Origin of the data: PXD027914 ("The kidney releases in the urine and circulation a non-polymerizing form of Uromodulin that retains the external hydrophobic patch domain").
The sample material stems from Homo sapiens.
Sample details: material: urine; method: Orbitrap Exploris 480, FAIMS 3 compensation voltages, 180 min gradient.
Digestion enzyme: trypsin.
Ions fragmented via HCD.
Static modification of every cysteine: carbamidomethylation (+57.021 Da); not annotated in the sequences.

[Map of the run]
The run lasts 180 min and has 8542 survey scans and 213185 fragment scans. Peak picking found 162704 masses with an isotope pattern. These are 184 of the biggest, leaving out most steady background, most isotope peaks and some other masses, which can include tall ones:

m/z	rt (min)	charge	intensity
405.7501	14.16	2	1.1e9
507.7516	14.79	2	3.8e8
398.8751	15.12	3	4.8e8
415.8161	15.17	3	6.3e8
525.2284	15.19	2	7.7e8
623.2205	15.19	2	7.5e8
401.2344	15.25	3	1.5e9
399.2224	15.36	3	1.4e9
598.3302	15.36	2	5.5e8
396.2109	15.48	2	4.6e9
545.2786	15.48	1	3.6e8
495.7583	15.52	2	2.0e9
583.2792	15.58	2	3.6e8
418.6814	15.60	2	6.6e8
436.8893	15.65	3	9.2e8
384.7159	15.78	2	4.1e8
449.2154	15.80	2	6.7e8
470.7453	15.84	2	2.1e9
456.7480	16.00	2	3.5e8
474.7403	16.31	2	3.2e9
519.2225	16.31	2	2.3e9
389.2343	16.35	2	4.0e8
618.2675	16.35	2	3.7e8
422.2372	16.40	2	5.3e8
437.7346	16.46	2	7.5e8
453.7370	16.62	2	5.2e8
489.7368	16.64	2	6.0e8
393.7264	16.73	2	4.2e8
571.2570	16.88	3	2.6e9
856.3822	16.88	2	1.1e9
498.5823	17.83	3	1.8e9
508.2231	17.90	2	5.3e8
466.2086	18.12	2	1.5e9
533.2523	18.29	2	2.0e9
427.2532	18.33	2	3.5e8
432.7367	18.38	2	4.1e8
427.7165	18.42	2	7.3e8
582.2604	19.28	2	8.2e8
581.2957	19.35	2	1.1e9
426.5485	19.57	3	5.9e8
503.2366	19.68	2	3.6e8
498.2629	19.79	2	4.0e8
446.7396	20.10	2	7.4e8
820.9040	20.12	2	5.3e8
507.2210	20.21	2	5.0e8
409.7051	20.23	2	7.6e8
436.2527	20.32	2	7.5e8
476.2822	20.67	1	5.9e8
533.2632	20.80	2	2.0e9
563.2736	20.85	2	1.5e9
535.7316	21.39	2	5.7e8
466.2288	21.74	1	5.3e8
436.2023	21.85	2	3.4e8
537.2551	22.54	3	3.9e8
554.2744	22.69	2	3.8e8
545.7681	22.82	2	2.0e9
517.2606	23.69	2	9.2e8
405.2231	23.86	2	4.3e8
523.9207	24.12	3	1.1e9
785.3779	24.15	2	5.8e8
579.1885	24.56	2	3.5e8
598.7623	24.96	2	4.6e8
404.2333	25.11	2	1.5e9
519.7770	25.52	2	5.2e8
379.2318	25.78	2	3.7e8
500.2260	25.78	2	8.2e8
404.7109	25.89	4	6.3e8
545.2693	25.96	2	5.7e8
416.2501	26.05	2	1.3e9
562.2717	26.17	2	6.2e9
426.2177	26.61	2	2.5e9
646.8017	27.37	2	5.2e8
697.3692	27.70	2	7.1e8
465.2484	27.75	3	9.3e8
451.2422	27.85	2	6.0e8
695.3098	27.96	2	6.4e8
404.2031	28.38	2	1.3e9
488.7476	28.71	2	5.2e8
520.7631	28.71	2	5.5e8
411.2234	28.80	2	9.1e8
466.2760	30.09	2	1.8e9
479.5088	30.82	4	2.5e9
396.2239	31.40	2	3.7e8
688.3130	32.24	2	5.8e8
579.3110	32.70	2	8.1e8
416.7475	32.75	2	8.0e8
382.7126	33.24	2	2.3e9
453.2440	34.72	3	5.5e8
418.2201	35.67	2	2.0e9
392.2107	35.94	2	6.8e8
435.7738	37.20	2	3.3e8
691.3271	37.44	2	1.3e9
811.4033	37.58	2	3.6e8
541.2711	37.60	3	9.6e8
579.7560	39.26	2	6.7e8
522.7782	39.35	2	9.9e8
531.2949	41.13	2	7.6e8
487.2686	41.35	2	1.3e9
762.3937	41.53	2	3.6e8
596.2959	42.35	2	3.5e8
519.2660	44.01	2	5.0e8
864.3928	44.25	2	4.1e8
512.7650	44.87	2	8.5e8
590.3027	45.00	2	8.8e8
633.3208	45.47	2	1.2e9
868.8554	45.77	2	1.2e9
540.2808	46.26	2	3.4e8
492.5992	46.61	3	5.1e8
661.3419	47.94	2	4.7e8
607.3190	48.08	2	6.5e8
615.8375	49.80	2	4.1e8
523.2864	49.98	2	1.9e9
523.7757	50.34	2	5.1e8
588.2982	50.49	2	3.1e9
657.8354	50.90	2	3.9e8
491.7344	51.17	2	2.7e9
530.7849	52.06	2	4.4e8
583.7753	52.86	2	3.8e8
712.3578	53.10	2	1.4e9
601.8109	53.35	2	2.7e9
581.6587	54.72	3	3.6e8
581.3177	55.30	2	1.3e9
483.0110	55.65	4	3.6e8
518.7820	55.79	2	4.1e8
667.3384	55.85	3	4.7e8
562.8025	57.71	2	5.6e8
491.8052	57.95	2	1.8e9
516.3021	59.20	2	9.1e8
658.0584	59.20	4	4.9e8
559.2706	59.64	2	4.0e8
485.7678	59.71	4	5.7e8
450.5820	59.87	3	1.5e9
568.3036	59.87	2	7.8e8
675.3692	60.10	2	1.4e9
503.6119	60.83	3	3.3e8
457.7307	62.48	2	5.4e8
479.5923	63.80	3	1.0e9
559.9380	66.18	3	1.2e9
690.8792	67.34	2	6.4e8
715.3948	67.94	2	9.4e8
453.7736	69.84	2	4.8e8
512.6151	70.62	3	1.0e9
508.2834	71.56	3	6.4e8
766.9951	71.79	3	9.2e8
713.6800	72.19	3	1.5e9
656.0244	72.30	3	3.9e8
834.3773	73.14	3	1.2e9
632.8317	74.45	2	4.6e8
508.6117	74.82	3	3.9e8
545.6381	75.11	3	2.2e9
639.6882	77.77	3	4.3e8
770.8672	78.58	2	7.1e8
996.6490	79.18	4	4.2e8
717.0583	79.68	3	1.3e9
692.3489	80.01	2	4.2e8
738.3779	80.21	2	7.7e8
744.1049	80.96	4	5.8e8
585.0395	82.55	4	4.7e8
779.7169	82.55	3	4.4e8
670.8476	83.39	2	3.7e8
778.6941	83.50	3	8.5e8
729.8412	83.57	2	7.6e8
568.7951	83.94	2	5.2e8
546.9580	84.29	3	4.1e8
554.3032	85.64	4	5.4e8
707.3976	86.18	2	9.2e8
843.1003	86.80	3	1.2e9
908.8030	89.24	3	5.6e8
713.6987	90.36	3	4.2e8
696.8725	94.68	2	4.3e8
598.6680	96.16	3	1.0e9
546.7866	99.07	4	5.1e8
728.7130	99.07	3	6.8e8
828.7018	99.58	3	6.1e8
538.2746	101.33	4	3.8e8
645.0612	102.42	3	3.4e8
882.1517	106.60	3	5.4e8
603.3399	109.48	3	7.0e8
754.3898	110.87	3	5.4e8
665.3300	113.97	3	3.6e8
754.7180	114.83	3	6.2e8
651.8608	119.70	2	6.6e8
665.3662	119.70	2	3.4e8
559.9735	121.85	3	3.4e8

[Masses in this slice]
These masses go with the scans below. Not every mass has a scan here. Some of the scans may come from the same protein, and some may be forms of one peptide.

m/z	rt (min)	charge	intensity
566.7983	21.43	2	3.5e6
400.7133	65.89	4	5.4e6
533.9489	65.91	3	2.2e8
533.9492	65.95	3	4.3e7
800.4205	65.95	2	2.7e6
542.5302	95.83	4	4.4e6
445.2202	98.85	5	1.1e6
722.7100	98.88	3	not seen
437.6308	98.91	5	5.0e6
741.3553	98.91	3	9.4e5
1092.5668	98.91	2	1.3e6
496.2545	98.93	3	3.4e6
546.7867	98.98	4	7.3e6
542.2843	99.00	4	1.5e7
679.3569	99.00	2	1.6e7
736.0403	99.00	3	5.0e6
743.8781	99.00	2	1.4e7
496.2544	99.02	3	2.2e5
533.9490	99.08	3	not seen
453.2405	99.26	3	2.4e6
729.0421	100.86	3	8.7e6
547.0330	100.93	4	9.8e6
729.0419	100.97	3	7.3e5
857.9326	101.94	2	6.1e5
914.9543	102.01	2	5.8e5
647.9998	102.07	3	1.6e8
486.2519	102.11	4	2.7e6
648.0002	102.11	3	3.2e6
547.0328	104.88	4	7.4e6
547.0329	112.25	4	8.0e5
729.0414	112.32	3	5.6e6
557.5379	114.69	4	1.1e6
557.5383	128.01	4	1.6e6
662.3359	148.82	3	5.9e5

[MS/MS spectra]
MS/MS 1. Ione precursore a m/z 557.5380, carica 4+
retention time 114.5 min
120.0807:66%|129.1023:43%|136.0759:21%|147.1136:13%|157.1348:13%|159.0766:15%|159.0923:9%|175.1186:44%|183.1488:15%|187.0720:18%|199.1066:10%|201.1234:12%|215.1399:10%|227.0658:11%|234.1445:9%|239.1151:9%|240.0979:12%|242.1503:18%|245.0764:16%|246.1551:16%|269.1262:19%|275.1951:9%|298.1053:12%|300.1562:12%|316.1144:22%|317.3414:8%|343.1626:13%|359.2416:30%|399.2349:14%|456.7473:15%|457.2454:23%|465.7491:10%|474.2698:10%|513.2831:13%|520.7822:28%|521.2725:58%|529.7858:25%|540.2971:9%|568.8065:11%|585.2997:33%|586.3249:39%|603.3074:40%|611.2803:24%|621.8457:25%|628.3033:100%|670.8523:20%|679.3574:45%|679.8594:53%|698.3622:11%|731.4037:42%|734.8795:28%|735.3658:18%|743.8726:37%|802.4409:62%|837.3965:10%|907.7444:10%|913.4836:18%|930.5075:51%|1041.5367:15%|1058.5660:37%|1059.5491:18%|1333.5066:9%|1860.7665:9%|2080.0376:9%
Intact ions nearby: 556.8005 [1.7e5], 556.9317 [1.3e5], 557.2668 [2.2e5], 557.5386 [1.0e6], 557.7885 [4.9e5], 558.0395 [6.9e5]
Candidate sequences:
1. [+43.0058]-NKLNDLEDALQQAKEDLAR - 85%
Annotation:
  159.0766 DA-CO internal
  175.1186 y1
  187.0720 DA internal
  227.0658 ED-H2O internal
  242.1503 LQ internal
  245.0764 ED internal
  246.1551 y2
  269.1262 b2-NH3
  298.1053 EDA-H2O internal
  300.1562 DAL internal
  316.1144 EDA internal
  343.1626 LND internal
  359.2416 y3
  399.2349 b3
  456.7473 y8-H2O(2+)
  457.2454 y4-NH3
  465.7491 y8(2+)
  474.2698 y4
  513.2831 b4
  520.7822 y9-H2O(2+)
  521.2725 y9-NH3(2+)
  529.7858 y9(2+)
  585.2997 b10(2+)
  586.3249 y10(2+)
  603.3074 y5
  611.2803 b5-NH3
  621.8457 y11(2+)
  628.3033 b5
  670.8523 y12-NH3(2+)
  679.3574 y12(2+)
  679.8594 y12(2+) iso1
  731.4037 y6
  734.8795 y13-H2O(2+)
  735.3658 y13-NH3(2+)
  743.8726 y13(2+)
  802.4409 y7
  913.4836 y8-NH3
  930.5075 y8
  1041.5367 y9-NH3
  1058.5660 y9

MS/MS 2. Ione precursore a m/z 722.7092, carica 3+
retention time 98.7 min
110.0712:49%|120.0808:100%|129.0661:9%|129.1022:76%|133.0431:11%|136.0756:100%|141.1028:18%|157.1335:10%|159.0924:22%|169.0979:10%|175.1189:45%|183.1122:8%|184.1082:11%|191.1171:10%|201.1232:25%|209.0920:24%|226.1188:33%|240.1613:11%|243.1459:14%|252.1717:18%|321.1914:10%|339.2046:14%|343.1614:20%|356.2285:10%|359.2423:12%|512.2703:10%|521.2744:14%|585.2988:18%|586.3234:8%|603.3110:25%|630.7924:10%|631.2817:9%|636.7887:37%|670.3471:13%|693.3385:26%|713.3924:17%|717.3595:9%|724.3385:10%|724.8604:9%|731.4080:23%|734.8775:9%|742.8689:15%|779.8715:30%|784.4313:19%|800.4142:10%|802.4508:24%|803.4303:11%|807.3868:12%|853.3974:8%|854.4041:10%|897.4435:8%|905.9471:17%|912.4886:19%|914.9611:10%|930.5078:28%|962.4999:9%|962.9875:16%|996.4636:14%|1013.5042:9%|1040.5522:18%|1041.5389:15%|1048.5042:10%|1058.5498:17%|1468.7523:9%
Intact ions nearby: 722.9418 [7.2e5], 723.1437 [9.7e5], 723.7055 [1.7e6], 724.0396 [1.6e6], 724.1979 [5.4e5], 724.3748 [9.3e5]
Candidate sequences: none found

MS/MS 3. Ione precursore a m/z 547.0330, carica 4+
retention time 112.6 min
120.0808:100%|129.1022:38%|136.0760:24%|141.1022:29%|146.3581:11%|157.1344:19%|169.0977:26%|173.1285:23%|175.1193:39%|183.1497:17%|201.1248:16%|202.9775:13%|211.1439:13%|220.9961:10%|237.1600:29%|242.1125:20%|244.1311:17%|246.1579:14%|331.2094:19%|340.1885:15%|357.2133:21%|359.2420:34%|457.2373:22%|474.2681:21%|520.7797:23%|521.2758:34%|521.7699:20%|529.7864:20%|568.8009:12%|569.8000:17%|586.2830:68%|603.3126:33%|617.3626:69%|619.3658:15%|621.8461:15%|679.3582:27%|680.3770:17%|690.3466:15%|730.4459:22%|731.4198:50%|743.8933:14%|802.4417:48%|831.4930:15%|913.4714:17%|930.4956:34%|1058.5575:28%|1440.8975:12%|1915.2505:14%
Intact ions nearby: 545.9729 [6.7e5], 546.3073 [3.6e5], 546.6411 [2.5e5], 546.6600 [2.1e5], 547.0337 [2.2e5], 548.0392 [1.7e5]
Against scan 1, the neutral mass is about 42.02 Da lighter. Recurring here: that scan's y4, y5, y7, y8, y9, y9(2+), y11(2+) and y12(2+). Moved by the same mass: that scan's b3 to 357.2133, b5 to 586.2830.
Candidate sequences:
1. N[+0.9840]KLNDLEDALQQAKEDLAR - 95%
Annotation:
  175.1193 y1
  244.1311 b2
  246.1579 y2
  340.1885 b3-NH3
  357.2133 b3
  359.2420 y3
  457.2373 y4-NH3
  474.2681 y4
  520.7797 y9-H2O(2+)
  521.2758 y9-NH3(2+)
  529.7864 y9(2+)
  586.2830 b5
  603.3126 y5
  621.8461 y11(2+)
  679.3582 y12(2+)
  743.8933 y13(2+)
  802.4417 y7
  913.4714 y8-NH3
  930.4956 y8
  1058.5575 y9

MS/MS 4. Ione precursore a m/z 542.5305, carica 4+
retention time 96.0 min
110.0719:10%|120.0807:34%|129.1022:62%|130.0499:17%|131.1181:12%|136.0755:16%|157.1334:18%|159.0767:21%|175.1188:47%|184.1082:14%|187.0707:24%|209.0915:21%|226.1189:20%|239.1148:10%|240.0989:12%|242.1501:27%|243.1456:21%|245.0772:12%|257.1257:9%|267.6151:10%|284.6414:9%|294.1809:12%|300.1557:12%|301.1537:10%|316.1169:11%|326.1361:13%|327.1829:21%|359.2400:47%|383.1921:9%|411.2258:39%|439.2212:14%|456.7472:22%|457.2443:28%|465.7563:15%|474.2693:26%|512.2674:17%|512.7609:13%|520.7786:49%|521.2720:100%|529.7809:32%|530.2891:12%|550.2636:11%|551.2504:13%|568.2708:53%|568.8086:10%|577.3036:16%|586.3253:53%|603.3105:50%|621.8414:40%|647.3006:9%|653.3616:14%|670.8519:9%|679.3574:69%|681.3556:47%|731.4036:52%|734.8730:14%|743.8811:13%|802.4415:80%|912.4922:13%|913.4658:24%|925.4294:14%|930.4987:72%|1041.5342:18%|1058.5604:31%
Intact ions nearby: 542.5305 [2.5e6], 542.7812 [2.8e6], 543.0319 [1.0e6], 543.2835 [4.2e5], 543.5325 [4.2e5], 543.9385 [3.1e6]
Candidate sequences:
1. NKLN[-17.0265]DLEDALQQAKEDLAR - 40%
2. N[-17.0265]KLNDLEDALQQAKEDLAR - 30%
Localization is not certain.
Annotation, assuming the first:
  159.0767 DA-CO internal
  175.1188 y1
  187.0707 DA internal
  226.1189 b2-NH3
  242.1501 LQ internal
  243.1456 b2
  245.0772 ED internal
  257.1257 QQ internal
  284.6414 b5(2+)
  300.1557 DAL internal
  316.1169 EDA internal
  326.1361 LN[-17.0265]D internal
  359.2400 y3
  439.2212 LN[-17.0265]DL internal
  456.7472 y8-H2O(2+)
  457.2443 y4-NH3
  465.7563 y8(2+)
  474.2693 y4
  520.7786 y9-H2O(2+)
  521.2720 y9-NH3(2+)
  529.7809 y9(2+)
  550.2636 b5-H2O
  551.2504 b5-NH3
  568.2708 b5
  586.3253 y10(2+)
  603.3105 y5
  621.8414 y11(2+)
  653.3616 a6
  670.8519 y12-NH3(2+)
  679.3574 y12(2+)
  681.3556 b6
  731.4036 y6
  734.8730 y13-H2O(2+)
  743.8811 y13(2+)
  802.4415 y7
  912.4922 y8-H2O
  913.4658 y8-NH3
  925.4294 b8
  930.4987 y8
  1041.5342 y9-NH3
  1058.5604 y9

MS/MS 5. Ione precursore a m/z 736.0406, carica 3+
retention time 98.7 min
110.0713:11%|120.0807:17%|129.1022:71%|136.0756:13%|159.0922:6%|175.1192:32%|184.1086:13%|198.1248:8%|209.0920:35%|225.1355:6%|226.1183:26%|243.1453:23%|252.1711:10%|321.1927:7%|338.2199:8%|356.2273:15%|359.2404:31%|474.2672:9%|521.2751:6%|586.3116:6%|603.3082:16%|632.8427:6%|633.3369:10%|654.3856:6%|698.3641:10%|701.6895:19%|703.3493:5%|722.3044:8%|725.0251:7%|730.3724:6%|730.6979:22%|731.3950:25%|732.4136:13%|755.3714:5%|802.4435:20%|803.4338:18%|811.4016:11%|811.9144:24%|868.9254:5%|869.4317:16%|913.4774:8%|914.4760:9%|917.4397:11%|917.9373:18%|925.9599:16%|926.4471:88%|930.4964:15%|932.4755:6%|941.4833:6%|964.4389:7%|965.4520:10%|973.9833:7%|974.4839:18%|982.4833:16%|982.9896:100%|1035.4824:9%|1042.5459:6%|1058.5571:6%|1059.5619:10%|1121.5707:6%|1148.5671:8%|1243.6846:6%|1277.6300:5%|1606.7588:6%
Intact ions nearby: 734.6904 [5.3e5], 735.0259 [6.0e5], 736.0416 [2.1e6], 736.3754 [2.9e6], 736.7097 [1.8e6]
Relative to scan 3, this peptide measures about 21.00 Da heavier. The peaks in common include scan 3's y1, y3, y4, y5, y7, y8 and y9.
Candidate sequences:
1. NKLNDLEDALQQAKEDLAR plus a sodium ion in place of a proton (+21.982 Da), site not determined - 90%
Annotation:
  175.1192 y1
  225.1355 b2-H2O
  226.1183 b2-NH3
  243.1453 b2
  338.2199 b3-H2O
  356.2273 b3
  359.2404 y3
  474.2672 y4
  521.2751 y9-NH3(2+)
  603.3082 y5
  730.3724 p-NH3(3+)
  731.3950 y6
  802.4435 y7
  811.4016 y14(2+)
  868.9254 y15(2+)
  913.4774 y8-NH3
  917.4397 y16-NH3(2+)
  917.9373 y16-NH3(2+) iso1
  925.9599 y16(2+)
  930.4964 y8
  964.4389 b8
  973.9833 y17-NH3(2+)
  982.4833 y17(2+)
  1035.4824 b9
  1058.5571 y9
  1148.5671 b10

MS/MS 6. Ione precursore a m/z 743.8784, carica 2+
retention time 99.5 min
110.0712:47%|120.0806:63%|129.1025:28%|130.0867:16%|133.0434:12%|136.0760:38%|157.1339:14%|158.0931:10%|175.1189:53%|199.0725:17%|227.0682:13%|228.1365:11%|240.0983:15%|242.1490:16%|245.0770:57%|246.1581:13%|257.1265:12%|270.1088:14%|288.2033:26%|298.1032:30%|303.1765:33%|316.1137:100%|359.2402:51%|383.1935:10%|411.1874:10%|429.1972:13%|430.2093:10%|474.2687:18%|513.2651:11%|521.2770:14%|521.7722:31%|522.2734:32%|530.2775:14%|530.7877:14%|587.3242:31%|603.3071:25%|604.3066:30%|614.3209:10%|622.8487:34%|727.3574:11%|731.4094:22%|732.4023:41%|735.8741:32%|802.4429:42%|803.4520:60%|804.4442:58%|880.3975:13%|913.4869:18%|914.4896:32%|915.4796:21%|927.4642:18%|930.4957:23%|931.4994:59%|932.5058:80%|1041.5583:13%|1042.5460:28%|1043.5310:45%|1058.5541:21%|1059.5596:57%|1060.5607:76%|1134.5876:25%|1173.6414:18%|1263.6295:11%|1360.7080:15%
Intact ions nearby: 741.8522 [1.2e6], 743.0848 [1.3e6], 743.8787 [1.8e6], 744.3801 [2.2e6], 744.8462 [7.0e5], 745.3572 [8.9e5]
Compared with scan 3, the neutral mass is about 698.36 Da lighter. Recurring here: that scan's y1, y2, y3, y4, y5, y7, y8 and y9.
Candidate sequences:
1. EDALQQAKEDLAR - 99%
Annotation:
  158.0931 y1-NH3
  175.1189 y1
  227.0682 b2-H2O
  245.0770 b2
  246.1581 y2
  298.1032 b3-H2O
  316.1137 b3
  359.2402 y3
  411.1874 b4-H2O
  429.1972 b4
  474.2687 y4
  521.2770 y9-NH3(2+)
  603.3071 y5
  731.4094 y6
  802.4429 y7
  913.4869 y8-NH3
  930.4957 y8
  1058.5541 y9

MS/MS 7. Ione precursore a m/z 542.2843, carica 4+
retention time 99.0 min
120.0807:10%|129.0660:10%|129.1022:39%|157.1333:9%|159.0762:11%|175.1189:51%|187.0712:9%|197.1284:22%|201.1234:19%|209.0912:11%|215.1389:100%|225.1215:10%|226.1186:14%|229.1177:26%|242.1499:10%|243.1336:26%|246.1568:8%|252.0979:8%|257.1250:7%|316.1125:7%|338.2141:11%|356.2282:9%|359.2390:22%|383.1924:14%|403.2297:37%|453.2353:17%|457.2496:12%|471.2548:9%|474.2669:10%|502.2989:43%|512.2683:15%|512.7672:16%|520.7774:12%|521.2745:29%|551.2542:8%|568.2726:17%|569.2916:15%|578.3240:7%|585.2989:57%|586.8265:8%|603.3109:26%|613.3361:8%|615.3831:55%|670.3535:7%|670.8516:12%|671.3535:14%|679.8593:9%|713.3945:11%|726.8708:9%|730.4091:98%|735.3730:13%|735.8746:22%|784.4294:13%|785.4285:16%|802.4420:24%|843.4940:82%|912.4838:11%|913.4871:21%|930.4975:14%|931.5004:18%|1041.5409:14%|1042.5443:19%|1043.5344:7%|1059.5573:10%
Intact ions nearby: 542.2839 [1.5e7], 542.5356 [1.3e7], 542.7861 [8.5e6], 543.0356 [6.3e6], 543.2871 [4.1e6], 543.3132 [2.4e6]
Candidate sequences: no peptide assigned

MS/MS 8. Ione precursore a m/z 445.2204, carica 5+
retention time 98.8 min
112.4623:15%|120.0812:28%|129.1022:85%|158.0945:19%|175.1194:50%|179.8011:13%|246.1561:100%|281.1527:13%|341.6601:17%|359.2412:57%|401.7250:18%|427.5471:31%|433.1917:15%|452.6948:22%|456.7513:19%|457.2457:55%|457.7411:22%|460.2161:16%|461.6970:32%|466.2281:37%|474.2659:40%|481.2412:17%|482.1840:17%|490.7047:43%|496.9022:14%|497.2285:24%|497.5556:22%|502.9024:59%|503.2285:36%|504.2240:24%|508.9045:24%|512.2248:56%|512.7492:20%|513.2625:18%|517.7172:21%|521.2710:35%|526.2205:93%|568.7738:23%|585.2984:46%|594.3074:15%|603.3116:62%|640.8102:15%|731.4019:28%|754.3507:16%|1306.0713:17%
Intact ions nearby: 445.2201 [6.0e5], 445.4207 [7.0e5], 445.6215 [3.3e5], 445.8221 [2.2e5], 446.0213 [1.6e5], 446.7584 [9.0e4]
Relative to scan 1, the neutral mass is about 5.06 Da lighter. Shared peaks include that scan's y1, y2, y3, y4, y5 and y6.
Candidate sequences:
1. NKLNDLEDALQQAKEDLAR, carrying a calcium ion in place of two protons (+37.947 Da) at an undetermined site - 90%
Annotation:
  158.0945 y1-NH3
  175.1194 y1
  246.1561 y2
  359.2412 y3
  401.7250 y7(2+)
  433.1917 b7(2+)
  456.7513 y8-H2O(2+)
  457.2457 y4-NH3
  474.2659 y4
  490.7047 b8(2+)
  508.9045 y13(3+)
  521.2710 y9-NH3(2+)
  526.2205 b9(2+)
  585.2984 b5
  603.3116 y5
  731.4019 y6

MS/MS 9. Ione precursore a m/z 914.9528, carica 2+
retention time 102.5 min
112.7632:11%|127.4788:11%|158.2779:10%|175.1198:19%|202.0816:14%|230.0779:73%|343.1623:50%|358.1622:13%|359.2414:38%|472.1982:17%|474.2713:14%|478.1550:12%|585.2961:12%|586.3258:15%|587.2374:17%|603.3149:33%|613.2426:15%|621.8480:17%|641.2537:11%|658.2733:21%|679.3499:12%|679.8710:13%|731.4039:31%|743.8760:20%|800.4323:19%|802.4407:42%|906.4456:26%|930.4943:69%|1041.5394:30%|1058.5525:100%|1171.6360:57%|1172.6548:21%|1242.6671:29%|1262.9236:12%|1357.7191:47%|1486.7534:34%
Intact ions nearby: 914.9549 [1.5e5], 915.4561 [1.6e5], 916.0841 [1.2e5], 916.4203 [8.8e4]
Compared with scan 6, the neutral mass is about 342.15 Da heavier. Recurring here: scan 6's y1, y3, y4, y5, y6, y7, y8 and y9. Shifted by that mass: scan 6's b2 to 587.2374 (b5 here), b3 to 658.2733 (b6 here).
Candidate sequences:
1. NDLEDALQQAKEDLAR - 99%
Annotation:
  175.1198 y1
  202.0816 a2
  230.0779 b2
  343.1623 b3
  358.1622 DLE internal
  359.2414 y3
  472.1982 b4
  474.2713 y4
  585.2961 y5-H2O
  586.3258 y10(2+)
  587.2374 b5
  603.3149 y5
  621.8480 y11(2+)
  641.2537 b6-NH3
  658.2733 b6
  679.3499 y12(2+)
  731.4039 y6
  743.8760 y13(2+)
  800.4323 y14(2+)
  802.4407 y7
  906.4456 p-NH3(2+)
  930.4943 y8
  1041.5394 y9-NH3
  1058.5525 y9
  1171.6360 y10
  1242.6671 y11
  1357.7191 y12
  1486.7534 y13

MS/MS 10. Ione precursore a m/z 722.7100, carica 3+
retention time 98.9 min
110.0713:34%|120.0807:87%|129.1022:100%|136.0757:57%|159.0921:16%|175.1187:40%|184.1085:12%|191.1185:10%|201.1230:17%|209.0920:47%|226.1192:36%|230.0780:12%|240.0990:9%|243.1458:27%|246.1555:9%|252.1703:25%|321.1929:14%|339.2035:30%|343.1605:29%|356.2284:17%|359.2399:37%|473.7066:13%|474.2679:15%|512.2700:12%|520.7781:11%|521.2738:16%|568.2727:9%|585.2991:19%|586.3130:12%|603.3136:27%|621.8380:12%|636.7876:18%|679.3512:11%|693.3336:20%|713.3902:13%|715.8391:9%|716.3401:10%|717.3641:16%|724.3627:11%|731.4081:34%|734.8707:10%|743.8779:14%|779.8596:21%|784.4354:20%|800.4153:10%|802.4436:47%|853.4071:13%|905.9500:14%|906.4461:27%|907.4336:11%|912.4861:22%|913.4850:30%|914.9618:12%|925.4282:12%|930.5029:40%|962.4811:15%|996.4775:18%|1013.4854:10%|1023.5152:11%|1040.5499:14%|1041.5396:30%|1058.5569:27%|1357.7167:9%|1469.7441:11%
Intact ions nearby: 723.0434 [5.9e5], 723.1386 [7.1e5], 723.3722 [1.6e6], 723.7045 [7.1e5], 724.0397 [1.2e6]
Relative to scan 3, the neutral mass is about 18.99 Da lighter. Recurring here: that scan's y3, y4, y5, y7, y8, y9, y11(2+) and y12(2+).
Candidate sequences:
1. NKLNDLE[-18.0106]DALQQAKEDLAR - 75%
2. NKLND[-18.0106]LEDALQQAKEDLAR - 10%
Localization is not certain.
Annotation, assuming the first:
  175.1187 y1
  226.1192 b2-NH3
  230.0780 ND internal
  243.1458 b2
  246.1555 y2
  339.2035 b3-NH3
  343.1605 LND internal
  356.2284 b3
  359.2399 y3
  474.2679 y4
  520.7781 y9-H2O(2+)
  521.2738 y9-NH3(2+)
  568.2727 b5-NH3
  585.2991 b5
  603.3136 y5
  621.8380 y11(2+)
  679.3512 y12(2+)
  713.3902 y6-H2O
  731.4081 y6
  734.8707 y13(2+)
  784.4354 y7-H2O
  802.4436 y7
  905.9500 y16(2+)
  906.4461 b8-H2O
  912.4861 y8-H2O
  913.4850 y8-NH3
  930.5029 y8
  962.4811 y17(2+)
  1040.5499 y9-H2O
  1041.5396 y9-NH3
  1058.5569 y9
  1357.7167 y12

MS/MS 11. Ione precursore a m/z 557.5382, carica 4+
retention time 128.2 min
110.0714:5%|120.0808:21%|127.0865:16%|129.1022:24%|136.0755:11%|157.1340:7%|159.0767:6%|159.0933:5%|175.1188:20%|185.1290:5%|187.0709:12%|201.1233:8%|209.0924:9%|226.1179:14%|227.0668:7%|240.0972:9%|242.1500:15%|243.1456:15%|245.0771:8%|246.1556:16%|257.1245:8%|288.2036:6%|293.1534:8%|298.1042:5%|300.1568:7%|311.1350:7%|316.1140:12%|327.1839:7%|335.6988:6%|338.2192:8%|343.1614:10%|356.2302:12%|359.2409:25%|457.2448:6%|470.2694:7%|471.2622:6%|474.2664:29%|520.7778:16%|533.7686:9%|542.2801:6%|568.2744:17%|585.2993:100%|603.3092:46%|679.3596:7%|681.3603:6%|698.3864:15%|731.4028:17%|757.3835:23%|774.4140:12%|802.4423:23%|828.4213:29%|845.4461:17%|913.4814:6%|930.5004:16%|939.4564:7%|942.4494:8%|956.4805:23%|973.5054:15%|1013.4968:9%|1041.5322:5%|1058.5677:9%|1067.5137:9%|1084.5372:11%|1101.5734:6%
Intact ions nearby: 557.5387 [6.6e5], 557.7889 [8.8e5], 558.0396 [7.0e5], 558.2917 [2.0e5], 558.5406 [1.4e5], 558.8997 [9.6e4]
The same precursor as scan 1, but 14 min later. A modification may sit on another residue here, which would move the fragments between the two sites. Recurring here: that scan's y1, y2, y3, y4 and y5.
Candidate sequences:
1. NKLNDLEDALQQAK[+43.0058]EDLAR - 90%
Annotation:
  157.1340 AL-CO internal
  159.0767 DA-CO internal
  175.1188 y1
  185.1290 AL internal
  187.0709 DA internal
  226.1179 b2-NH3
  227.0668 ED-H2O internal
  242.1500 LQ internal
  243.1456 b2
  245.0771 ED internal
  246.1556 y2
  257.1245 QQ internal
  293.1534 b5(2+)
  298.1042 EDA-H2O internal
  300.1568 DAL internal
  316.1140 EDA internal
  338.2192 b3-H2O
  343.1614 LND internal
  356.2302 b3
  359.2409 y3
  457.2448 y4-NH3
  470.2694 b4
  474.2664 y4
  542.2801 b14(3+)
  568.2744 b5-NH3
  585.2993 b5
  603.3092 y5
  681.3603 b6-NH3
  698.3864 b6
  757.3835 y6-NH3
  774.4140 y6
  828.4213 y7-NH3
  845.4461 y7
  942.4494 b8
  956.4805 y8-NH3
  973.5054 y8
  1013.4968 b9
  1084.5372 y9-NH3
  1101.5734 y9

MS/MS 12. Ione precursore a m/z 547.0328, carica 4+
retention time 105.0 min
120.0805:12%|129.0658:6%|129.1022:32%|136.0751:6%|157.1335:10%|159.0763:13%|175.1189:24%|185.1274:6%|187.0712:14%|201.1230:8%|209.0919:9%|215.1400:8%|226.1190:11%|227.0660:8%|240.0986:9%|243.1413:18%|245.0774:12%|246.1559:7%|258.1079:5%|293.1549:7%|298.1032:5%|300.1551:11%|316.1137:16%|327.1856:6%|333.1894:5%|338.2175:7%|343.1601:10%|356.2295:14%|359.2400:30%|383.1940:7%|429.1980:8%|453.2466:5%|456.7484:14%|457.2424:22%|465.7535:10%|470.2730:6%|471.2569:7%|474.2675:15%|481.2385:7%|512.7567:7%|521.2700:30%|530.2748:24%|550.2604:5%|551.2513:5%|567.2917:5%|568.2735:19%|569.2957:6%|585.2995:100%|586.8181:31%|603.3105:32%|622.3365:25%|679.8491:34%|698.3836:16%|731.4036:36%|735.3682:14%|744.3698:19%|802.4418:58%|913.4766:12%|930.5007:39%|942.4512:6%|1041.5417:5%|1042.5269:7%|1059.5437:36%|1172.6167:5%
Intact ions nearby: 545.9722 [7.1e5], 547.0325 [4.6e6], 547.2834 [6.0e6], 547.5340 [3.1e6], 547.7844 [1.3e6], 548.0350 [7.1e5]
The same precursor as scan 3, but 8 min earlier. A modification may sit on another residue here, which would move the fragments between the two sites. Shared peaks include scan 3's y1, y2, y3, y4, y5, y7 and y8.
Candidate sequences:
1. NKLNDLEDALQ[+0.9840]QAKEDLAR - 98%
Annotation:
  157.1335 AL-CO internal
  159.0763 DA-CO internal
  175.1189 y1
  185.1274 AL internal
  187.0712 DA internal
  226.1190 b2-NH3
  227.0660 ED-H2O internal
  245.0774 ED internal
  246.1559 y2
  258.1079 Q[+0.9840]Q internal
  293.1549 b5(2+)
  298.1032 EDA-H2O internal
  300.1551 DAL internal
  316.1137 EDA internal
  338.2175 b3-H2O
  343.1601 LND internal
  356.2295 b3
  359.2400 y3
  429.1980 LEDA internal
  453.2466 b4-NH3
  456.7484 y8-H2O(2+)
  457.2424 y4-NH3
  465.7535 y8(2+)
  470.2730 b4
  471.2569 KLND internal
  474.2675 y4
  521.2700 y9-H2O(2+)
  530.2748 y9(2+)
  567.2917 b5-H2O
  568.2735 b5-NH3
  585.2995 b5
  586.8181 y10(2+)
  603.3105 y5
  622.3365 y11(2+)
  679.8491 y12(2+)
  698.3836 b6
  731.4036 y6
  735.3682 y13-H2O(2+)
  744.3698 y13(2+)
  802.4418 y7
  913.4766 y8-NH3
  930.5007 y8
  942.4512 b8
  1041.5417 y9-H2O
  1059.5437 y9
  1172.6167 y10

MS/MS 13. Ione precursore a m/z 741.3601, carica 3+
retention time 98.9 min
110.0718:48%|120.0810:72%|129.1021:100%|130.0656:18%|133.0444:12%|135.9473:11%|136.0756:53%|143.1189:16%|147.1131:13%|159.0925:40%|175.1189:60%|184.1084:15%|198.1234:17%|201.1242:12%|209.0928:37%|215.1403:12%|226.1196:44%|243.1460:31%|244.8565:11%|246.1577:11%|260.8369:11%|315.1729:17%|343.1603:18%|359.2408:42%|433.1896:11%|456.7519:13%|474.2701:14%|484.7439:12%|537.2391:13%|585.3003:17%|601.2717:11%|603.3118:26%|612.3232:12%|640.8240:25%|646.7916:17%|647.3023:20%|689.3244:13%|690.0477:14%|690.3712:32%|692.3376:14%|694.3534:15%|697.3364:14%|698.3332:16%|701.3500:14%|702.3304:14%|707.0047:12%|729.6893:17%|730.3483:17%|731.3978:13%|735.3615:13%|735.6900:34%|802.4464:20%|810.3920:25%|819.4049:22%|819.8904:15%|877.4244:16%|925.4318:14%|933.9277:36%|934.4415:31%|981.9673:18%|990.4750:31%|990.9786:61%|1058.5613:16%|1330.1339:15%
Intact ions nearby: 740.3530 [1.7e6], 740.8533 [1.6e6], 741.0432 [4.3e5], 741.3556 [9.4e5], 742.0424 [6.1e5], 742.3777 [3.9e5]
The same neutral mass as scan 8, at another charge and at about the same time. A modification may sit on another residue here, which would move the fragments between the two sites. Recurring here: scan 8's b5, y1, y2, y3, y4, y5 and y6.
Candidate sequences:
1. NKLNDLEDALQQAKEDLAR with a calcium ion in place of two protons (+37.947 Da); the site is not settled - 90%
Annotation:
  175.1189 y1
  226.1196 b2-NH3
  243.1460 b2
  246.1577 y2
  343.1603 LND internal
  359.2408 y3
  456.7519 y8-H2O(2+)
  474.2701 y4
  585.3003 b5
  603.3118 y5
  646.7916 b11(2+)
  689.3244 y12-H2O(2+)
  698.3332 y12(2+)
  731.3978 y6
  735.3615 p-H2O(3+)
  735.6900 p-NH3(3+)
  802.4464 y7
  810.3920 b14(2+)
  819.4049 y14(2+)
  933.9277 y16(2+)
  981.9673 y17-NH3(2+)
  990.4750 y17(2+)
  990.9786 y17(2+) iso1
  1058.5613 y9

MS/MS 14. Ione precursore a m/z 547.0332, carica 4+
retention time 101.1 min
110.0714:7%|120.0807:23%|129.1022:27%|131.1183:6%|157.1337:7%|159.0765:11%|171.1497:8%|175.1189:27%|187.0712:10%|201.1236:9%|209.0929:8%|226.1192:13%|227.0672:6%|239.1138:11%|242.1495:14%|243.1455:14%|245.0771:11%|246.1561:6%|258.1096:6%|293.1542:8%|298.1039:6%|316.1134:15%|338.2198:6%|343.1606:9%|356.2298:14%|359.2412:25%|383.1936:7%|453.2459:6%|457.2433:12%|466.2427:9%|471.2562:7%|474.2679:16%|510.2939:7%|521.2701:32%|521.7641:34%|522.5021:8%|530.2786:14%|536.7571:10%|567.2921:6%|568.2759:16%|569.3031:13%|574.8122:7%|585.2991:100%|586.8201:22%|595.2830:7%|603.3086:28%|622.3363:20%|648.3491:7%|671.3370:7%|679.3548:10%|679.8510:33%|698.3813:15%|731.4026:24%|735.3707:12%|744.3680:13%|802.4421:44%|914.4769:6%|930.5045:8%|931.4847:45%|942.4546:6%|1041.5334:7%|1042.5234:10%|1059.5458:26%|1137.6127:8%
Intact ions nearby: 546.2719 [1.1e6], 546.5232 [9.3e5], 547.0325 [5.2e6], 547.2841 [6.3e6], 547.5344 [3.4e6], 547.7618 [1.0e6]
Same precursor as scan 3, but 12 min earlier. A modification may sit on another residue here, which would move the fragments between the two sites. Recurring here: that scan's y1, y2, y3, y4, y5 and y7.
Candidate sequences:
1. NKLNDLEDALQQ[+0.9840]AKEDLAR - 90%
2. NKLNDLEDALQ[+0.9840]QAKEDLAR - 5%
Localization is not certain.
Annotation, assuming the first:
  159.0765 DA-CO internal
  175.1189 y1
  187.0712 DA internal
  226.1192 b2-NH3
  227.0672 ED-H2O internal
  242.1495 LQ internal
  243.1455 b2
  245.0771 ED internal
  246.1561 y2
  258.1096 QQ[+0.9840] internal
  293.1542 b5(2+)
  298.1039 EDA-H2O internal
  316.1134 EDA internal
  338.2198 b3-H2O
  343.1606 LND internal
  356.2298 b3
  359.2412 y3
  453.2459 b4-NH3
  457.2433 y4-NH3
  466.2427 y8(2+)
  471.2562 KLND internal
  474.2679 y4
  521.2701 y9-H2O(2+)
  521.7641 y9-NH3(2+)
  530.2786 y9(2+)
  567.2921 b5-H2O
  568.2759 b5-NH3
  585.2991 b5
  586.8201 y10(2+)
  603.3086 y5
  622.3363 y11(2+)
  671.3370 y12-NH3(2+)
  679.8510 y12(2+)
  698.3813 b6
  731.4026 y6
  735.3707 y13-H2O(2+)
  744.3680 y13(2+)
  802.4421 y7
  931.4847 y8
  942.4546 b8
  1041.5334 y9-H2O
  1042.5234 y9-NH3
  1059.5458 y9

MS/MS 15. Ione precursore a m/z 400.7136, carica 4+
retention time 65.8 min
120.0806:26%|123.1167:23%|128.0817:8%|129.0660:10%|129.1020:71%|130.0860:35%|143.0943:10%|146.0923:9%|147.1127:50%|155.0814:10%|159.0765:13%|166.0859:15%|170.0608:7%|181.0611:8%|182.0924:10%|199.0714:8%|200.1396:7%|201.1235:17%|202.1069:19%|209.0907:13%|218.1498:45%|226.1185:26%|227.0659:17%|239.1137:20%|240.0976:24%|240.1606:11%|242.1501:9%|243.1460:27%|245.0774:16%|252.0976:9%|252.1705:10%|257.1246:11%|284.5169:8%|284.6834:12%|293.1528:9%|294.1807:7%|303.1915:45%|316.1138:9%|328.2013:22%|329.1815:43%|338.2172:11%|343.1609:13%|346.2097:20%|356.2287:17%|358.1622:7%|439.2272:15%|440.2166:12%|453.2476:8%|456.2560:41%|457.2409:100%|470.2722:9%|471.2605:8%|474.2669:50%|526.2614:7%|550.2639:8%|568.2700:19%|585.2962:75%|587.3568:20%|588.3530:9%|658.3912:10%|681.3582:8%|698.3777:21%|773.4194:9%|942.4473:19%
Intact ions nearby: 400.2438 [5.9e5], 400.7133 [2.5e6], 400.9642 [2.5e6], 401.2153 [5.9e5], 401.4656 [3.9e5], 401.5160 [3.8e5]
Against scan 12, this peptide measures about 585.28 Da lighter. The peaks in common include that scan's b3, b4, b5, b5(2+), b6 and b8. Shifted by that mass, divided by the ion's charge: that scan's y9 to 474.2669 (y4 here), y10(2+) to 294.1807 (y5(2+) here).
Candidate sequences:
1. NKLNDLEDALQQAK - 99%
Annotation:
  129.1020 y1-H2O
  130.0860 y1-NH3
  147.1127 y1
  200.1396 y2-H2O
  201.1235 y2-NH3
  218.1498 y2
  226.1185 b2-NH3
  227.0659 ED-H2O internal
  242.1501 LQ internal
  243.1460 b2
  245.0774 ED internal
  257.1246 QQ internal
  293.1528 b5(2+)
  294.1807 y5(2+)
  316.1138 EDA internal
  329.1815 y3-NH3
  338.2172 b3-H2O
  343.1609 LND internal
  346.2097 y3
  356.2287 b3
  358.1622 DLE internal
  453.2476 b4-NH3
  456.2560 y4-H2O
  457.2409 y4-NH3
  470.2722 b4
  474.2669 y4
  568.2700 b5-NH3
  585.2962 b5
  587.3568 y5
  658.3912 y6
  681.3582 b6-NH3
  698.3777 b6
  773.4194 y7
  942.4473 b8

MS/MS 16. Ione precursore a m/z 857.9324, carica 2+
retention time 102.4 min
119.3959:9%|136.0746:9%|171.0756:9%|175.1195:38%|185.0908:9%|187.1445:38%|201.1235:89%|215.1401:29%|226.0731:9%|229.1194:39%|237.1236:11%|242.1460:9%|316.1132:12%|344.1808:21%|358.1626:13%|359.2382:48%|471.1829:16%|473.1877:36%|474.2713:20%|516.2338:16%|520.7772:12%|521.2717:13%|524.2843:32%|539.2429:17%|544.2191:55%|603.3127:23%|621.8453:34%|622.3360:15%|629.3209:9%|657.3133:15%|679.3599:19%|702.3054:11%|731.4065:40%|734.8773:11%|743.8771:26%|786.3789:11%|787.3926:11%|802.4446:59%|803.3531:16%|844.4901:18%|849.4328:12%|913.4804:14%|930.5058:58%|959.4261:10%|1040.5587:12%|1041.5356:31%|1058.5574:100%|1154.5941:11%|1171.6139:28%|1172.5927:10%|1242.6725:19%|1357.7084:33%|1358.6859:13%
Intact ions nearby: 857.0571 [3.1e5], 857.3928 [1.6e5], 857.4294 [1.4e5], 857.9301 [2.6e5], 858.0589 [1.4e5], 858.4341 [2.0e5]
Against scan 9, the neutral mass is about 114.04 Da lighter. Recurring here: scan 9's y7, y8, y9, y11, y11(2+), y12, y12(2+) and y13(2+). Moved by the same mass: that scan's b3 to 229.1194 (b2 here), b4 to 358.1626 (b3 here), b5 to 473.1877 (b4 here), b6 to 544.2191 (b5 here).
Candidate sequences:
1. DLEDALQQAKEDLAR - 99%
Annotation:
  175.1195 y1
  201.1235 a2
  229.1194 b2
  316.1132 EDA internal
  358.1626 b3
  359.2382 y3
  473.1877 b4
  474.2713 y4
  516.2338 a5
  520.7772 y9-H2O(2+)
  521.2717 y9-NH3(2+)
  544.2191 b5
  603.3127 y5
  621.8453 y11(2+)
  657.3133 b6
  679.3599 y12(2+)
  731.4065 y6
  734.8773 y13-H2O(2+)
  743.8771 y13(2+)
  802.4446 y7
  849.4328 p-NH3(2+)
  913.4804 y8-NH3
  930.5058 y8
  1040.5587 y9-H2O
  1041.5356 y9-NH3
  1058.5574 y9
  1242.6725 y11
  1357.7084 y12

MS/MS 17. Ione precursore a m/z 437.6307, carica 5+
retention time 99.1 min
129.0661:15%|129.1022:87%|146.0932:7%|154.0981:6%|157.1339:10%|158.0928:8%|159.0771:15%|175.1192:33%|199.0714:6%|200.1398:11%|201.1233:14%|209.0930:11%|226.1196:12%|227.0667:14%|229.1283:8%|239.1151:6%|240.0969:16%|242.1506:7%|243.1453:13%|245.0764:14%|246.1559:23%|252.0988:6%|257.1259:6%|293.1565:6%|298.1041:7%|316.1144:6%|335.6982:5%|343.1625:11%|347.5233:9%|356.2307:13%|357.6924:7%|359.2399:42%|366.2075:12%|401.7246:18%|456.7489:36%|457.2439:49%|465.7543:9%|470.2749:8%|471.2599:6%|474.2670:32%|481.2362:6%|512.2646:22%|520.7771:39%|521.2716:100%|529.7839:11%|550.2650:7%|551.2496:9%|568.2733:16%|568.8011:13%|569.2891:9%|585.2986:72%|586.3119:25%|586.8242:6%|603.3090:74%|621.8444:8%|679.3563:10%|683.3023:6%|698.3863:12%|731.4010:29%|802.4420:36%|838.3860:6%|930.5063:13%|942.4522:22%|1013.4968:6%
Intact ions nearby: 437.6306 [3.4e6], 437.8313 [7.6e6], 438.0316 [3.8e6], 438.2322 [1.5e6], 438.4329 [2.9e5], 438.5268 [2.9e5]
Relative to scan 12, this peptide measures about 0.98 Da lighter. The peaks in common include that scan's y2, y3, y4, y5, y6, y7, y8 and y8(2+). Shifted by that mass, divided by the ion's charge: scan 12's y9(2+) to 529.7839, y11(2+) to 621.8444, y12(2+) to 679.3563.
Candidate sequences:
1. NKLNDLEDALQQAKEDLAR - 99%
Annotation:
  158.0928 y1-NH3
  175.1192 y1
  200.1398 AK internal
  226.1196 b2-NH3
  227.0667 ED-H2O internal
  229.1283 y2-NH3
  242.1506 LQ internal
  243.1453 b2
  245.0764 ED internal
  246.1559 y2
  257.1259 QQ internal
  293.1565 b5(2+)
  298.1041 EDA-H2O internal
  316.1144 EDA internal
  343.1625 LND internal
  356.2307 b3
  357.6924 y6-NH3(2+)
  359.2399 y3
  366.2075 y6(2+)
  401.7246 y7(2+)
  456.7489 y8-H2O(2+)
  457.2439 y4-NH3
  465.7543 y8(2+)
  470.2749 b4
  471.2599 KLND internal
  474.2670 y4
  520.7771 y9-H2O(2+)
  521.2716 y9-NH3(2+)
  529.7839 y9(2+)
  568.2733 b5-NH3
  585.2986 b5
  603.3090 y5
  621.8444 y11(2+)
  679.3563 y12(2+)
  698.3863 b6
  731.4010 y6
  802.4420 y7
  930.5063 y8
  942.4522 b8
  1013.4968 b9

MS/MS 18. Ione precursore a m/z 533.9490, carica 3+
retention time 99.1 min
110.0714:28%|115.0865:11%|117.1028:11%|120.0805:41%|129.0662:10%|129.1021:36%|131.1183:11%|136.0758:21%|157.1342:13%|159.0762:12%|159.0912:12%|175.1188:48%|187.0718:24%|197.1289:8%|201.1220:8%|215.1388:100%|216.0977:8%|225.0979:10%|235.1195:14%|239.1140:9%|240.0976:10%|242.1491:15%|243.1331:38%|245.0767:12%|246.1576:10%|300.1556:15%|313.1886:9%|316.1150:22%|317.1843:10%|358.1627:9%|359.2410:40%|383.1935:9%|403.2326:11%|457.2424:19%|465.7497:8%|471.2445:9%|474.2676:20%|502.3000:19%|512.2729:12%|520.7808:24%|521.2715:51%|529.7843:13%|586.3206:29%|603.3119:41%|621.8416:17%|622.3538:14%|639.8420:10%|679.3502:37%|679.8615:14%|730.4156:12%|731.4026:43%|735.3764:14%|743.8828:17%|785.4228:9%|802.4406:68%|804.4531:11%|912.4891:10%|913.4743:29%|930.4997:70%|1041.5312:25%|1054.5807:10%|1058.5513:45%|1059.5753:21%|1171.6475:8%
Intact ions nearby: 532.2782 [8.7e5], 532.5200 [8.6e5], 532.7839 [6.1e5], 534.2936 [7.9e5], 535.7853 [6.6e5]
Compared with scan 6, this peptide measures about 113.08 Da heavier. Recurring here: scan 6's y2, y3, y4, y5, y6, y7, y8 and y9. Moved by the same mass: scan 6's b2 to 358.1627 (b3 here).
Candidate sequences:
1. LEDALQQAKEDLAR - 99%
Annotation:
  159.0762 DA-CO internal
  175.1188 y1
  187.0718 DA internal
  215.1388 a2
  242.1491 LQ internal
  243.1331 b2
  245.0767 ED internal
  246.1576 y2
  300.1556 DAL internal
  313.1886 ALQ internal
  316.1150 EDA internal
  358.1627 b3
  359.2410 y3
  457.2424 y4-NH3
  465.7497 y8(2+)
  474.2676 y4
  520.7808 y9-H2O(2+)
  521.2715 y9-NH3(2+)
  529.7843 y9(2+)
  586.3206 y10(2+)
  603.3119 y5
  621.8416 y11(2+)
  679.3502 y12(2+)
  731.4026 y6
  735.3764 y13-NH3(2+)
  743.8828 y13(2+)
  785.4228 y7-NH3
  802.4406 y7
  912.4891 y8-H2O
  913.4743 y8-NH3
  930.4997 y8
  1041.5312 y9-NH3
  1058.5513 y9
  1171.6475 y10

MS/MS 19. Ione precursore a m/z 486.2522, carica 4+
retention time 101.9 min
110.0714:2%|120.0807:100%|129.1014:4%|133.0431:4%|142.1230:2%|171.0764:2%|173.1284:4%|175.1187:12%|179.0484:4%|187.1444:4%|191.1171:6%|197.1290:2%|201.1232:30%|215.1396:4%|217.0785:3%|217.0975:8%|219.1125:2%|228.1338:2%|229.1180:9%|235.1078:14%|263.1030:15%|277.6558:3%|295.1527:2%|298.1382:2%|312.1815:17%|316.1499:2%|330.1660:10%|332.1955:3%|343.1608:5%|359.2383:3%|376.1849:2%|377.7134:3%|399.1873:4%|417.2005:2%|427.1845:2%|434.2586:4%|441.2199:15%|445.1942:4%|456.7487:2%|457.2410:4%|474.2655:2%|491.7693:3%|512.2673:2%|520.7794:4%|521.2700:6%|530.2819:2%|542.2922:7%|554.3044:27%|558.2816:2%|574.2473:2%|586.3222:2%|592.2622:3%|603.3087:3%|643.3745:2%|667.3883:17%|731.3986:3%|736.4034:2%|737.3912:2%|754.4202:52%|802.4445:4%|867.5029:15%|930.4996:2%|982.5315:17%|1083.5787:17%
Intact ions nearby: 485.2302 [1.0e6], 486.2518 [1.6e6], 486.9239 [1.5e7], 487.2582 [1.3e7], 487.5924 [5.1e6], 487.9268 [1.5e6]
Relative to scan 9, this peptide measures about 113.09 Da heavier. The peaks in common include that scan's y1, y3, y4, y5, y6, y7, y8 and y10(2+). Moved by the same mass: that scan's b2 to 343.1608 (b3 here).
Candidate sequences:
1. LNDLEDALQQAKEDLAR - 90%
Annotation:
  175.1187 y1
  228.1338 b2
  343.1608 b3
  359.2383 y3
  456.7487 y8-H2O(2+)
  457.2410 y4-NH3
  474.2655 y4
  520.7794 y9-H2O(2+)
  521.2700 y9-NH3(2+)
  586.3222 y10(2+)
  603.3087 y5
  731.3986 y6
  802.4445 y7
  930.4996 y8

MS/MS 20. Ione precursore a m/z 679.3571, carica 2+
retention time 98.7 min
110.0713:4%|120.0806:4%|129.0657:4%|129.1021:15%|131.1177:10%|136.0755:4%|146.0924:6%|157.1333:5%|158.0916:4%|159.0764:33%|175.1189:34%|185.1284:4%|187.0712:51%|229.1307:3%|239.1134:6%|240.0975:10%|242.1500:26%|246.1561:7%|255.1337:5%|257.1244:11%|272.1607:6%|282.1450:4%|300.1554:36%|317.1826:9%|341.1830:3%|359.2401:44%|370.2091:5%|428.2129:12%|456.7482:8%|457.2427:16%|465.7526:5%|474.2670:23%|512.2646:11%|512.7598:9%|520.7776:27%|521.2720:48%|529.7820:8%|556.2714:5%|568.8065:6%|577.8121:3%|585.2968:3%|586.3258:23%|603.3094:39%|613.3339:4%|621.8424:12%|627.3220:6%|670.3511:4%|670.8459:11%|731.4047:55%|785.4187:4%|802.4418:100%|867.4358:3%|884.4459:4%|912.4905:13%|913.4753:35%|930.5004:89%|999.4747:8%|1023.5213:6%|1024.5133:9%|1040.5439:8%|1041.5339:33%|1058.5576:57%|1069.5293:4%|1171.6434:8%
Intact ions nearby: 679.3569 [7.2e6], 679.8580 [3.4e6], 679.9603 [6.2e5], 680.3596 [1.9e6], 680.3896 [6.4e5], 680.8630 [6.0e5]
Compared with scan 6, this peptide measures about 129.04 Da lighter. The two peak together, so the shorter may have broken off the longer in the ion source. The peaks in common include scan 6's y2, y3, y4, y5, y6, y7, y8 and y9. Shifted by that mass: that scan's b3 to 187.0712 (b2 here), b4 to 300.1554 (b3 here).
Candidate sequences:
1. DALQQAKEDLAR - 99%
Annotation:
  157.1333 AL-CO internal
  158.0916 y1-NH3
  159.0764 a2
  175.1189 y1
  185.1284 AL internal
  187.0712 b2
  229.1307 y2-NH3
  242.1500 LQ internal
  246.1561 y2
  257.1244 QQ internal
  272.1607 a3
  282.1450 b3-H2O
  300.1554 b3
  359.2401 y3
  370.2091 LQQ internal
  428.2129 b4
  456.7482 y8-H2O(2+)
  457.2427 y4-NH3
  465.7526 y8(2+)
  474.2670 y4
  520.7776 y9-H2O(2+)
  521.2720 y9-NH3(2+)
  529.7820 y9(2+)
  556.2714 b5
  577.8121 y10-NH3(2+)
  585.2968 y5-H2O
  586.3258 y10(2+)
  603.3094 y5
  613.3339 y11-NH3(2+)
  621.8424 y11(2+)
  670.3511 p-H2O(2+)
  670.8459 p-NH3(2+)
  731.4047 y6
  785.4187 y7-NH3
  802.4418 y7
  884.4459 b8
  912.4905 y8-H2O
  913.4753 y8-NH3
  930.5004 y8
  999.4747 b9
  1040.5439 y9-H2O
  1041.5339 y9-NH3
  1058.5576 y9
  1171.6434 y10

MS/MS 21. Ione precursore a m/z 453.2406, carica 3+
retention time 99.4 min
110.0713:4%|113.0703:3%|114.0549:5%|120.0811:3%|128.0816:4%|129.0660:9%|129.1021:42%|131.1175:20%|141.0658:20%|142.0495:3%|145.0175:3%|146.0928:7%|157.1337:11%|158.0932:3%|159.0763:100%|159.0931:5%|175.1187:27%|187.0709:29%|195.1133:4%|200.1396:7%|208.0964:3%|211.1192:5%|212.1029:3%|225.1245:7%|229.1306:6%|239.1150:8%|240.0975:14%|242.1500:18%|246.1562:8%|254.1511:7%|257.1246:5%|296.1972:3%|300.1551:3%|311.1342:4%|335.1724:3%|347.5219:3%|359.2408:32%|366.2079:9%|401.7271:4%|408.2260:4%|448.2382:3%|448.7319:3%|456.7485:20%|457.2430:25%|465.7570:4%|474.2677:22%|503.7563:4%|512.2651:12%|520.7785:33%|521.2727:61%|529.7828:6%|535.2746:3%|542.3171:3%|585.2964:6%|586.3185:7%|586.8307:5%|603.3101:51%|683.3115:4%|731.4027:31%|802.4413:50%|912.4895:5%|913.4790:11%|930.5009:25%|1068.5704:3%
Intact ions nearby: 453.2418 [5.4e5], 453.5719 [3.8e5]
The same neutral mass as scan 20, at another charge. The peaks in common include that scan's y4, y5, y6, y7, y8, y8(2+), y9(2+) and y10(2+).
Candidate sequences:
1. DALQQAKEDLAR - 99%
Annotation:
  158.0932 y1-NH3
  159.0763 a2
  175.1187 y1
  187.0709 b2
  200.1396 AK internal
  229.1306 y2-NH3
  242.1500 LQ internal
  246.1562 y2
  257.1246 QQ internal
  300.1551 b3
  359.2408 y3
  366.2079 y6(2+)
  401.7271 y7(2+)
  456.7485 y8-H2O(2+)
  457.2430 y4-NH3
  465.7570 y8(2+)
  474.2677 y4
  520.7785 y9-H2O(2+)
  521.2727 y9-NH3(2+)
  529.7828 y9(2+)
  585.2964 y5-H2O
  586.3185 y10(2+)
  603.3101 y5
  731.4027 y6
  802.4413 y7
  912.4895 y8-H2O
  913.4790 y8-NH3
  930.5009 y8

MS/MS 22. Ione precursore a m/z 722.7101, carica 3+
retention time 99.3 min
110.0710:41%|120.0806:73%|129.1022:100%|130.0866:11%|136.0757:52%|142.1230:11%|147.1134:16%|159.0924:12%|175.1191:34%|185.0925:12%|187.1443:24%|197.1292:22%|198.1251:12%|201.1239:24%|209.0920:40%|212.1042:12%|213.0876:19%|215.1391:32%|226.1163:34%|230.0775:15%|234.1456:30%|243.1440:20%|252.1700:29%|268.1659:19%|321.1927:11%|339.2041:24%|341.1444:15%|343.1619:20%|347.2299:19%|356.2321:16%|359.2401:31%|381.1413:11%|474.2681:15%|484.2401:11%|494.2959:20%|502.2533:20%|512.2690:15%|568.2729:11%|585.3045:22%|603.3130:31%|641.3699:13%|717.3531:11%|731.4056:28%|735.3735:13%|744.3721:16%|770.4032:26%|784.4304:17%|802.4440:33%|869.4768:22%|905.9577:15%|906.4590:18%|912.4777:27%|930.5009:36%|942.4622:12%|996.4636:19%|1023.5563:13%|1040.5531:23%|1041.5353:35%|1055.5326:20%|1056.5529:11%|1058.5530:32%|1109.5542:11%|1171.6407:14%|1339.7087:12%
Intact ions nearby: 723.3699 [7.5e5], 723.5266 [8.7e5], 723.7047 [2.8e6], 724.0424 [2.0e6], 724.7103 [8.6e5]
Candidate sequences: no confident match

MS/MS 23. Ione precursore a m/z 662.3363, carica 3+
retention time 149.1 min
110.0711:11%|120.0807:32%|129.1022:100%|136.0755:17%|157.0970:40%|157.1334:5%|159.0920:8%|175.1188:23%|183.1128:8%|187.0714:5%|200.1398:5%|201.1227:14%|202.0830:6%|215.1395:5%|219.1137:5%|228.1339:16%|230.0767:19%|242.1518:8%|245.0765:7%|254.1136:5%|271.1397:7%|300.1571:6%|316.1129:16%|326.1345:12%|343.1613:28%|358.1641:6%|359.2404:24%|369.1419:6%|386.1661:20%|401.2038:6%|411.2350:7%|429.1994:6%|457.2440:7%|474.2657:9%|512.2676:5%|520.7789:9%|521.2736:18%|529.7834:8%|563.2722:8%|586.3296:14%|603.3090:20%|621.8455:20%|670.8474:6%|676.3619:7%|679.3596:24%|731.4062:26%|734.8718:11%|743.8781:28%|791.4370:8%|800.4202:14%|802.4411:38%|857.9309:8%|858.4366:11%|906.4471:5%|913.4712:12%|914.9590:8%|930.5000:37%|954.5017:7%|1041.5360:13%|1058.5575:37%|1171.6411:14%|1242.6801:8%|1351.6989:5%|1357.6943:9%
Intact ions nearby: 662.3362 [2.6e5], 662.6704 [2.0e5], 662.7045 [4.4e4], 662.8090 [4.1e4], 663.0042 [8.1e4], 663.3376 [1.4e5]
Relative to scan 19, the neutral mass is about 43.01 Da heavier. Recurring here: that scan's y1, y3, y4, y5, y6, y7, y8 and y10(2+). Moved by the same mass: that scan's b2 to 271.1397, b3 to 386.1661.
Candidate sequences:
1. [+43.0058]-LNDLEDALQQAKEDLAR - 80%
Annotation:
  129.1022 a1
  157.0970 b1
  175.1188 y1
  187.0714 DA internal
  200.1398 AK internal
  202.0830 ND-CO internal
  230.0767 ND internal
  242.1518 LQ internal
  245.0765 ED internal
  254.1136 b2-NH3
  271.1397 b2
  300.1571 DAL internal
  316.1129 EDA internal
  343.1613 NDL internal
  359.2404 y3
  369.1419 b3-NH3
  386.1661 b3
  429.1994 LEDA internal
  457.2440 y4-NH3
  474.2657 y4
  520.7789 y9-H2O(2+)
  521.2736 y9-NH3(2+)
  529.7834 y9(2+)
  586.3296 y10(2+)
  603.3090 y5
  621.8455 y11(2+)
  670.8474 y12-NH3(2+)
  679.3596 y12(2+)
  731.4062 y6
  734.8718 y13-H2O(2+)
  743.8781 y13(2+)
  800.4202 y14(2+)
  802.4411 y7
  857.9309 y15(2+)
  858.4366 y15(2+) iso1
  906.4471 y16-NH3(2+)
  913.4712 y8-NH3
  914.9590 y16(2+)
  930.5000 y8
  1041.5360 y9-NH3
  1058.5575 y9
  1171.6411 y10
  1242.6801 y11
  1357.6943 y12

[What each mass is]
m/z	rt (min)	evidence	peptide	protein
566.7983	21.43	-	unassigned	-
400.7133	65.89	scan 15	NKLNDLEDALQQAK	KRT1 (or a close relative), a contaminant
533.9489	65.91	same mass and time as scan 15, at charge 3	NKLNDLEDALQQAK	KRT1 (or a close relative), a contaminant
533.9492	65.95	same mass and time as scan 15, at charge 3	NKLNDLEDALQQAK	KRT1 (or a close relative), a contaminant
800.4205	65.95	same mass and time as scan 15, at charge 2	NKLNDLEDALQQAK	KRT1 (or a close relative), a contaminant
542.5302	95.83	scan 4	NKLN[-17.0265]DLEDALQQAKEDLAR (only a guess)	KRT1 (or a close relative), a contaminant, if the peptide is right
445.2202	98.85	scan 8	NKLNDLEDALQQAKEDLAR with a calcium ion in place of two protons (+37.947 Da) (unlocalised)	KRT1 (or a close relative), a contaminant
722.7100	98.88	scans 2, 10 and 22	NKLNDLE[-18.0106]DALQQAKEDLAR (uncertain)	KRT1 (or a close relative), a contaminant, if the peptide is right
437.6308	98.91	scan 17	NKLNDLEDALQQAKEDLAR	KRT1 (or a close relative), a contaminant
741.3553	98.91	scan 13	NKLNDLEDALQQAKEDLAR, carrying a calcium ion in place of two protons (+37.947 Da) at an undetermined site	KRT1 (or a close relative), a contaminant
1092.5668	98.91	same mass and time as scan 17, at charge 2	NKLNDLEDALQQAKEDLAR	KRT1 (or a close relative), a contaminant
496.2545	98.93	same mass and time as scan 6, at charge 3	EDALQQAKEDLAR	KRT1 (or a close relative), a contaminant
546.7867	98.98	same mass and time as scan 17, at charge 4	NKLNDLEDALQQAKEDLAR	KRT1 (or a close relative), a contaminant
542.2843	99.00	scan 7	unassigned	-
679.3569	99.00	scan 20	DALQQAKEDLAR	KRT1 (or a close relative), a contaminant
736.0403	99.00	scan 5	NKLNDLEDALQQAKEDLAR and a sodium ion in place of a proton (+21.982 Da), position not fixed by the fragments	KRT1 (or a close relative), a contaminant
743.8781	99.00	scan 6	EDALQQAKEDLAR	KRT1 (or a close relative), a contaminant
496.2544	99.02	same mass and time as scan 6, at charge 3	EDALQQAKEDLAR	KRT1 (or a close relative), a contaminant
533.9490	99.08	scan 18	LEDALQQAKEDLAR	KRT1 (or a close relative), a contaminant
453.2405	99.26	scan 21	DALQQAKEDLAR	KRT1 (or a close relative), a contaminant
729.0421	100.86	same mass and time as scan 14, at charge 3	NKLNDLEDALQQ[+0.9840]AKEDLAR (site uncertain)	KRT1 (or a close relative), a contaminant
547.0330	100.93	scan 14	NKLNDLEDALQQ[+0.9840]AKEDLAR (site uncertain)	KRT1 (or a close relative), a contaminant
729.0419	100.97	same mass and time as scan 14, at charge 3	NKLNDLEDALQQ[+0.9840]AKEDLAR (site uncertain)	KRT1 (or a close relative), a contaminant
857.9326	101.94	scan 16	DLEDALQQAKEDLAR	KRT1 (or a close relative), a contaminant
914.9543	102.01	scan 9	NDLEDALQQAKEDLAR	KRT1 (or a close relative), a contaminant
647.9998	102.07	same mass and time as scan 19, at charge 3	LNDLEDALQQAKEDLAR	KRT1 (or a close relative), a contaminant
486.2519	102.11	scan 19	LNDLEDALQQAKEDLAR	KRT1 (or a close relative), a contaminant
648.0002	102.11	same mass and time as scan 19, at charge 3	LNDLEDALQQAKEDLAR	KRT1 (or a close relative), a contaminant
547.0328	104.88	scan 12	NKLNDLEDALQ[+0.9840]QAKEDLAR	KRT1 (or a close relative), a contaminant
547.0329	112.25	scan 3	N[+0.9840]KLNDLEDALQQAKEDLAR	KRT1 (or a close relative), a contaminant
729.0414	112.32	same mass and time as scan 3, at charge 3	N[+0.9840]KLNDLEDALQQAKEDLAR	KRT1 (or a close relative), a contaminant
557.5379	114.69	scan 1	[+43.0058]-NKLNDLEDALQQAKEDLAR	KRT1 (or a close relative), a contaminant
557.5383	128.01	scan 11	NKLNDLEDALQQAK[+43.0058]EDLAR	KRT1 (or a close relative), a contaminant
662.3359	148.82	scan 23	[+43.0058]-LNDLEDALQQAKEDLAR (uncertain)	KRT1 (or a close relative), a contaminant, if the peptide is right

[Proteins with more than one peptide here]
- Scans 1, 3, 5, 6, 8, 9, 11, 12, 13, 14, 15, 16, 17, 18, 19, 20 and 21: 8 peptides of Keratin, type II cytoskeletal 1 (KRT1, P04264), a common contaminant. These scans cover residues 442-460 of its 644 residues. Scans 4, 10 and 23 may belong here too.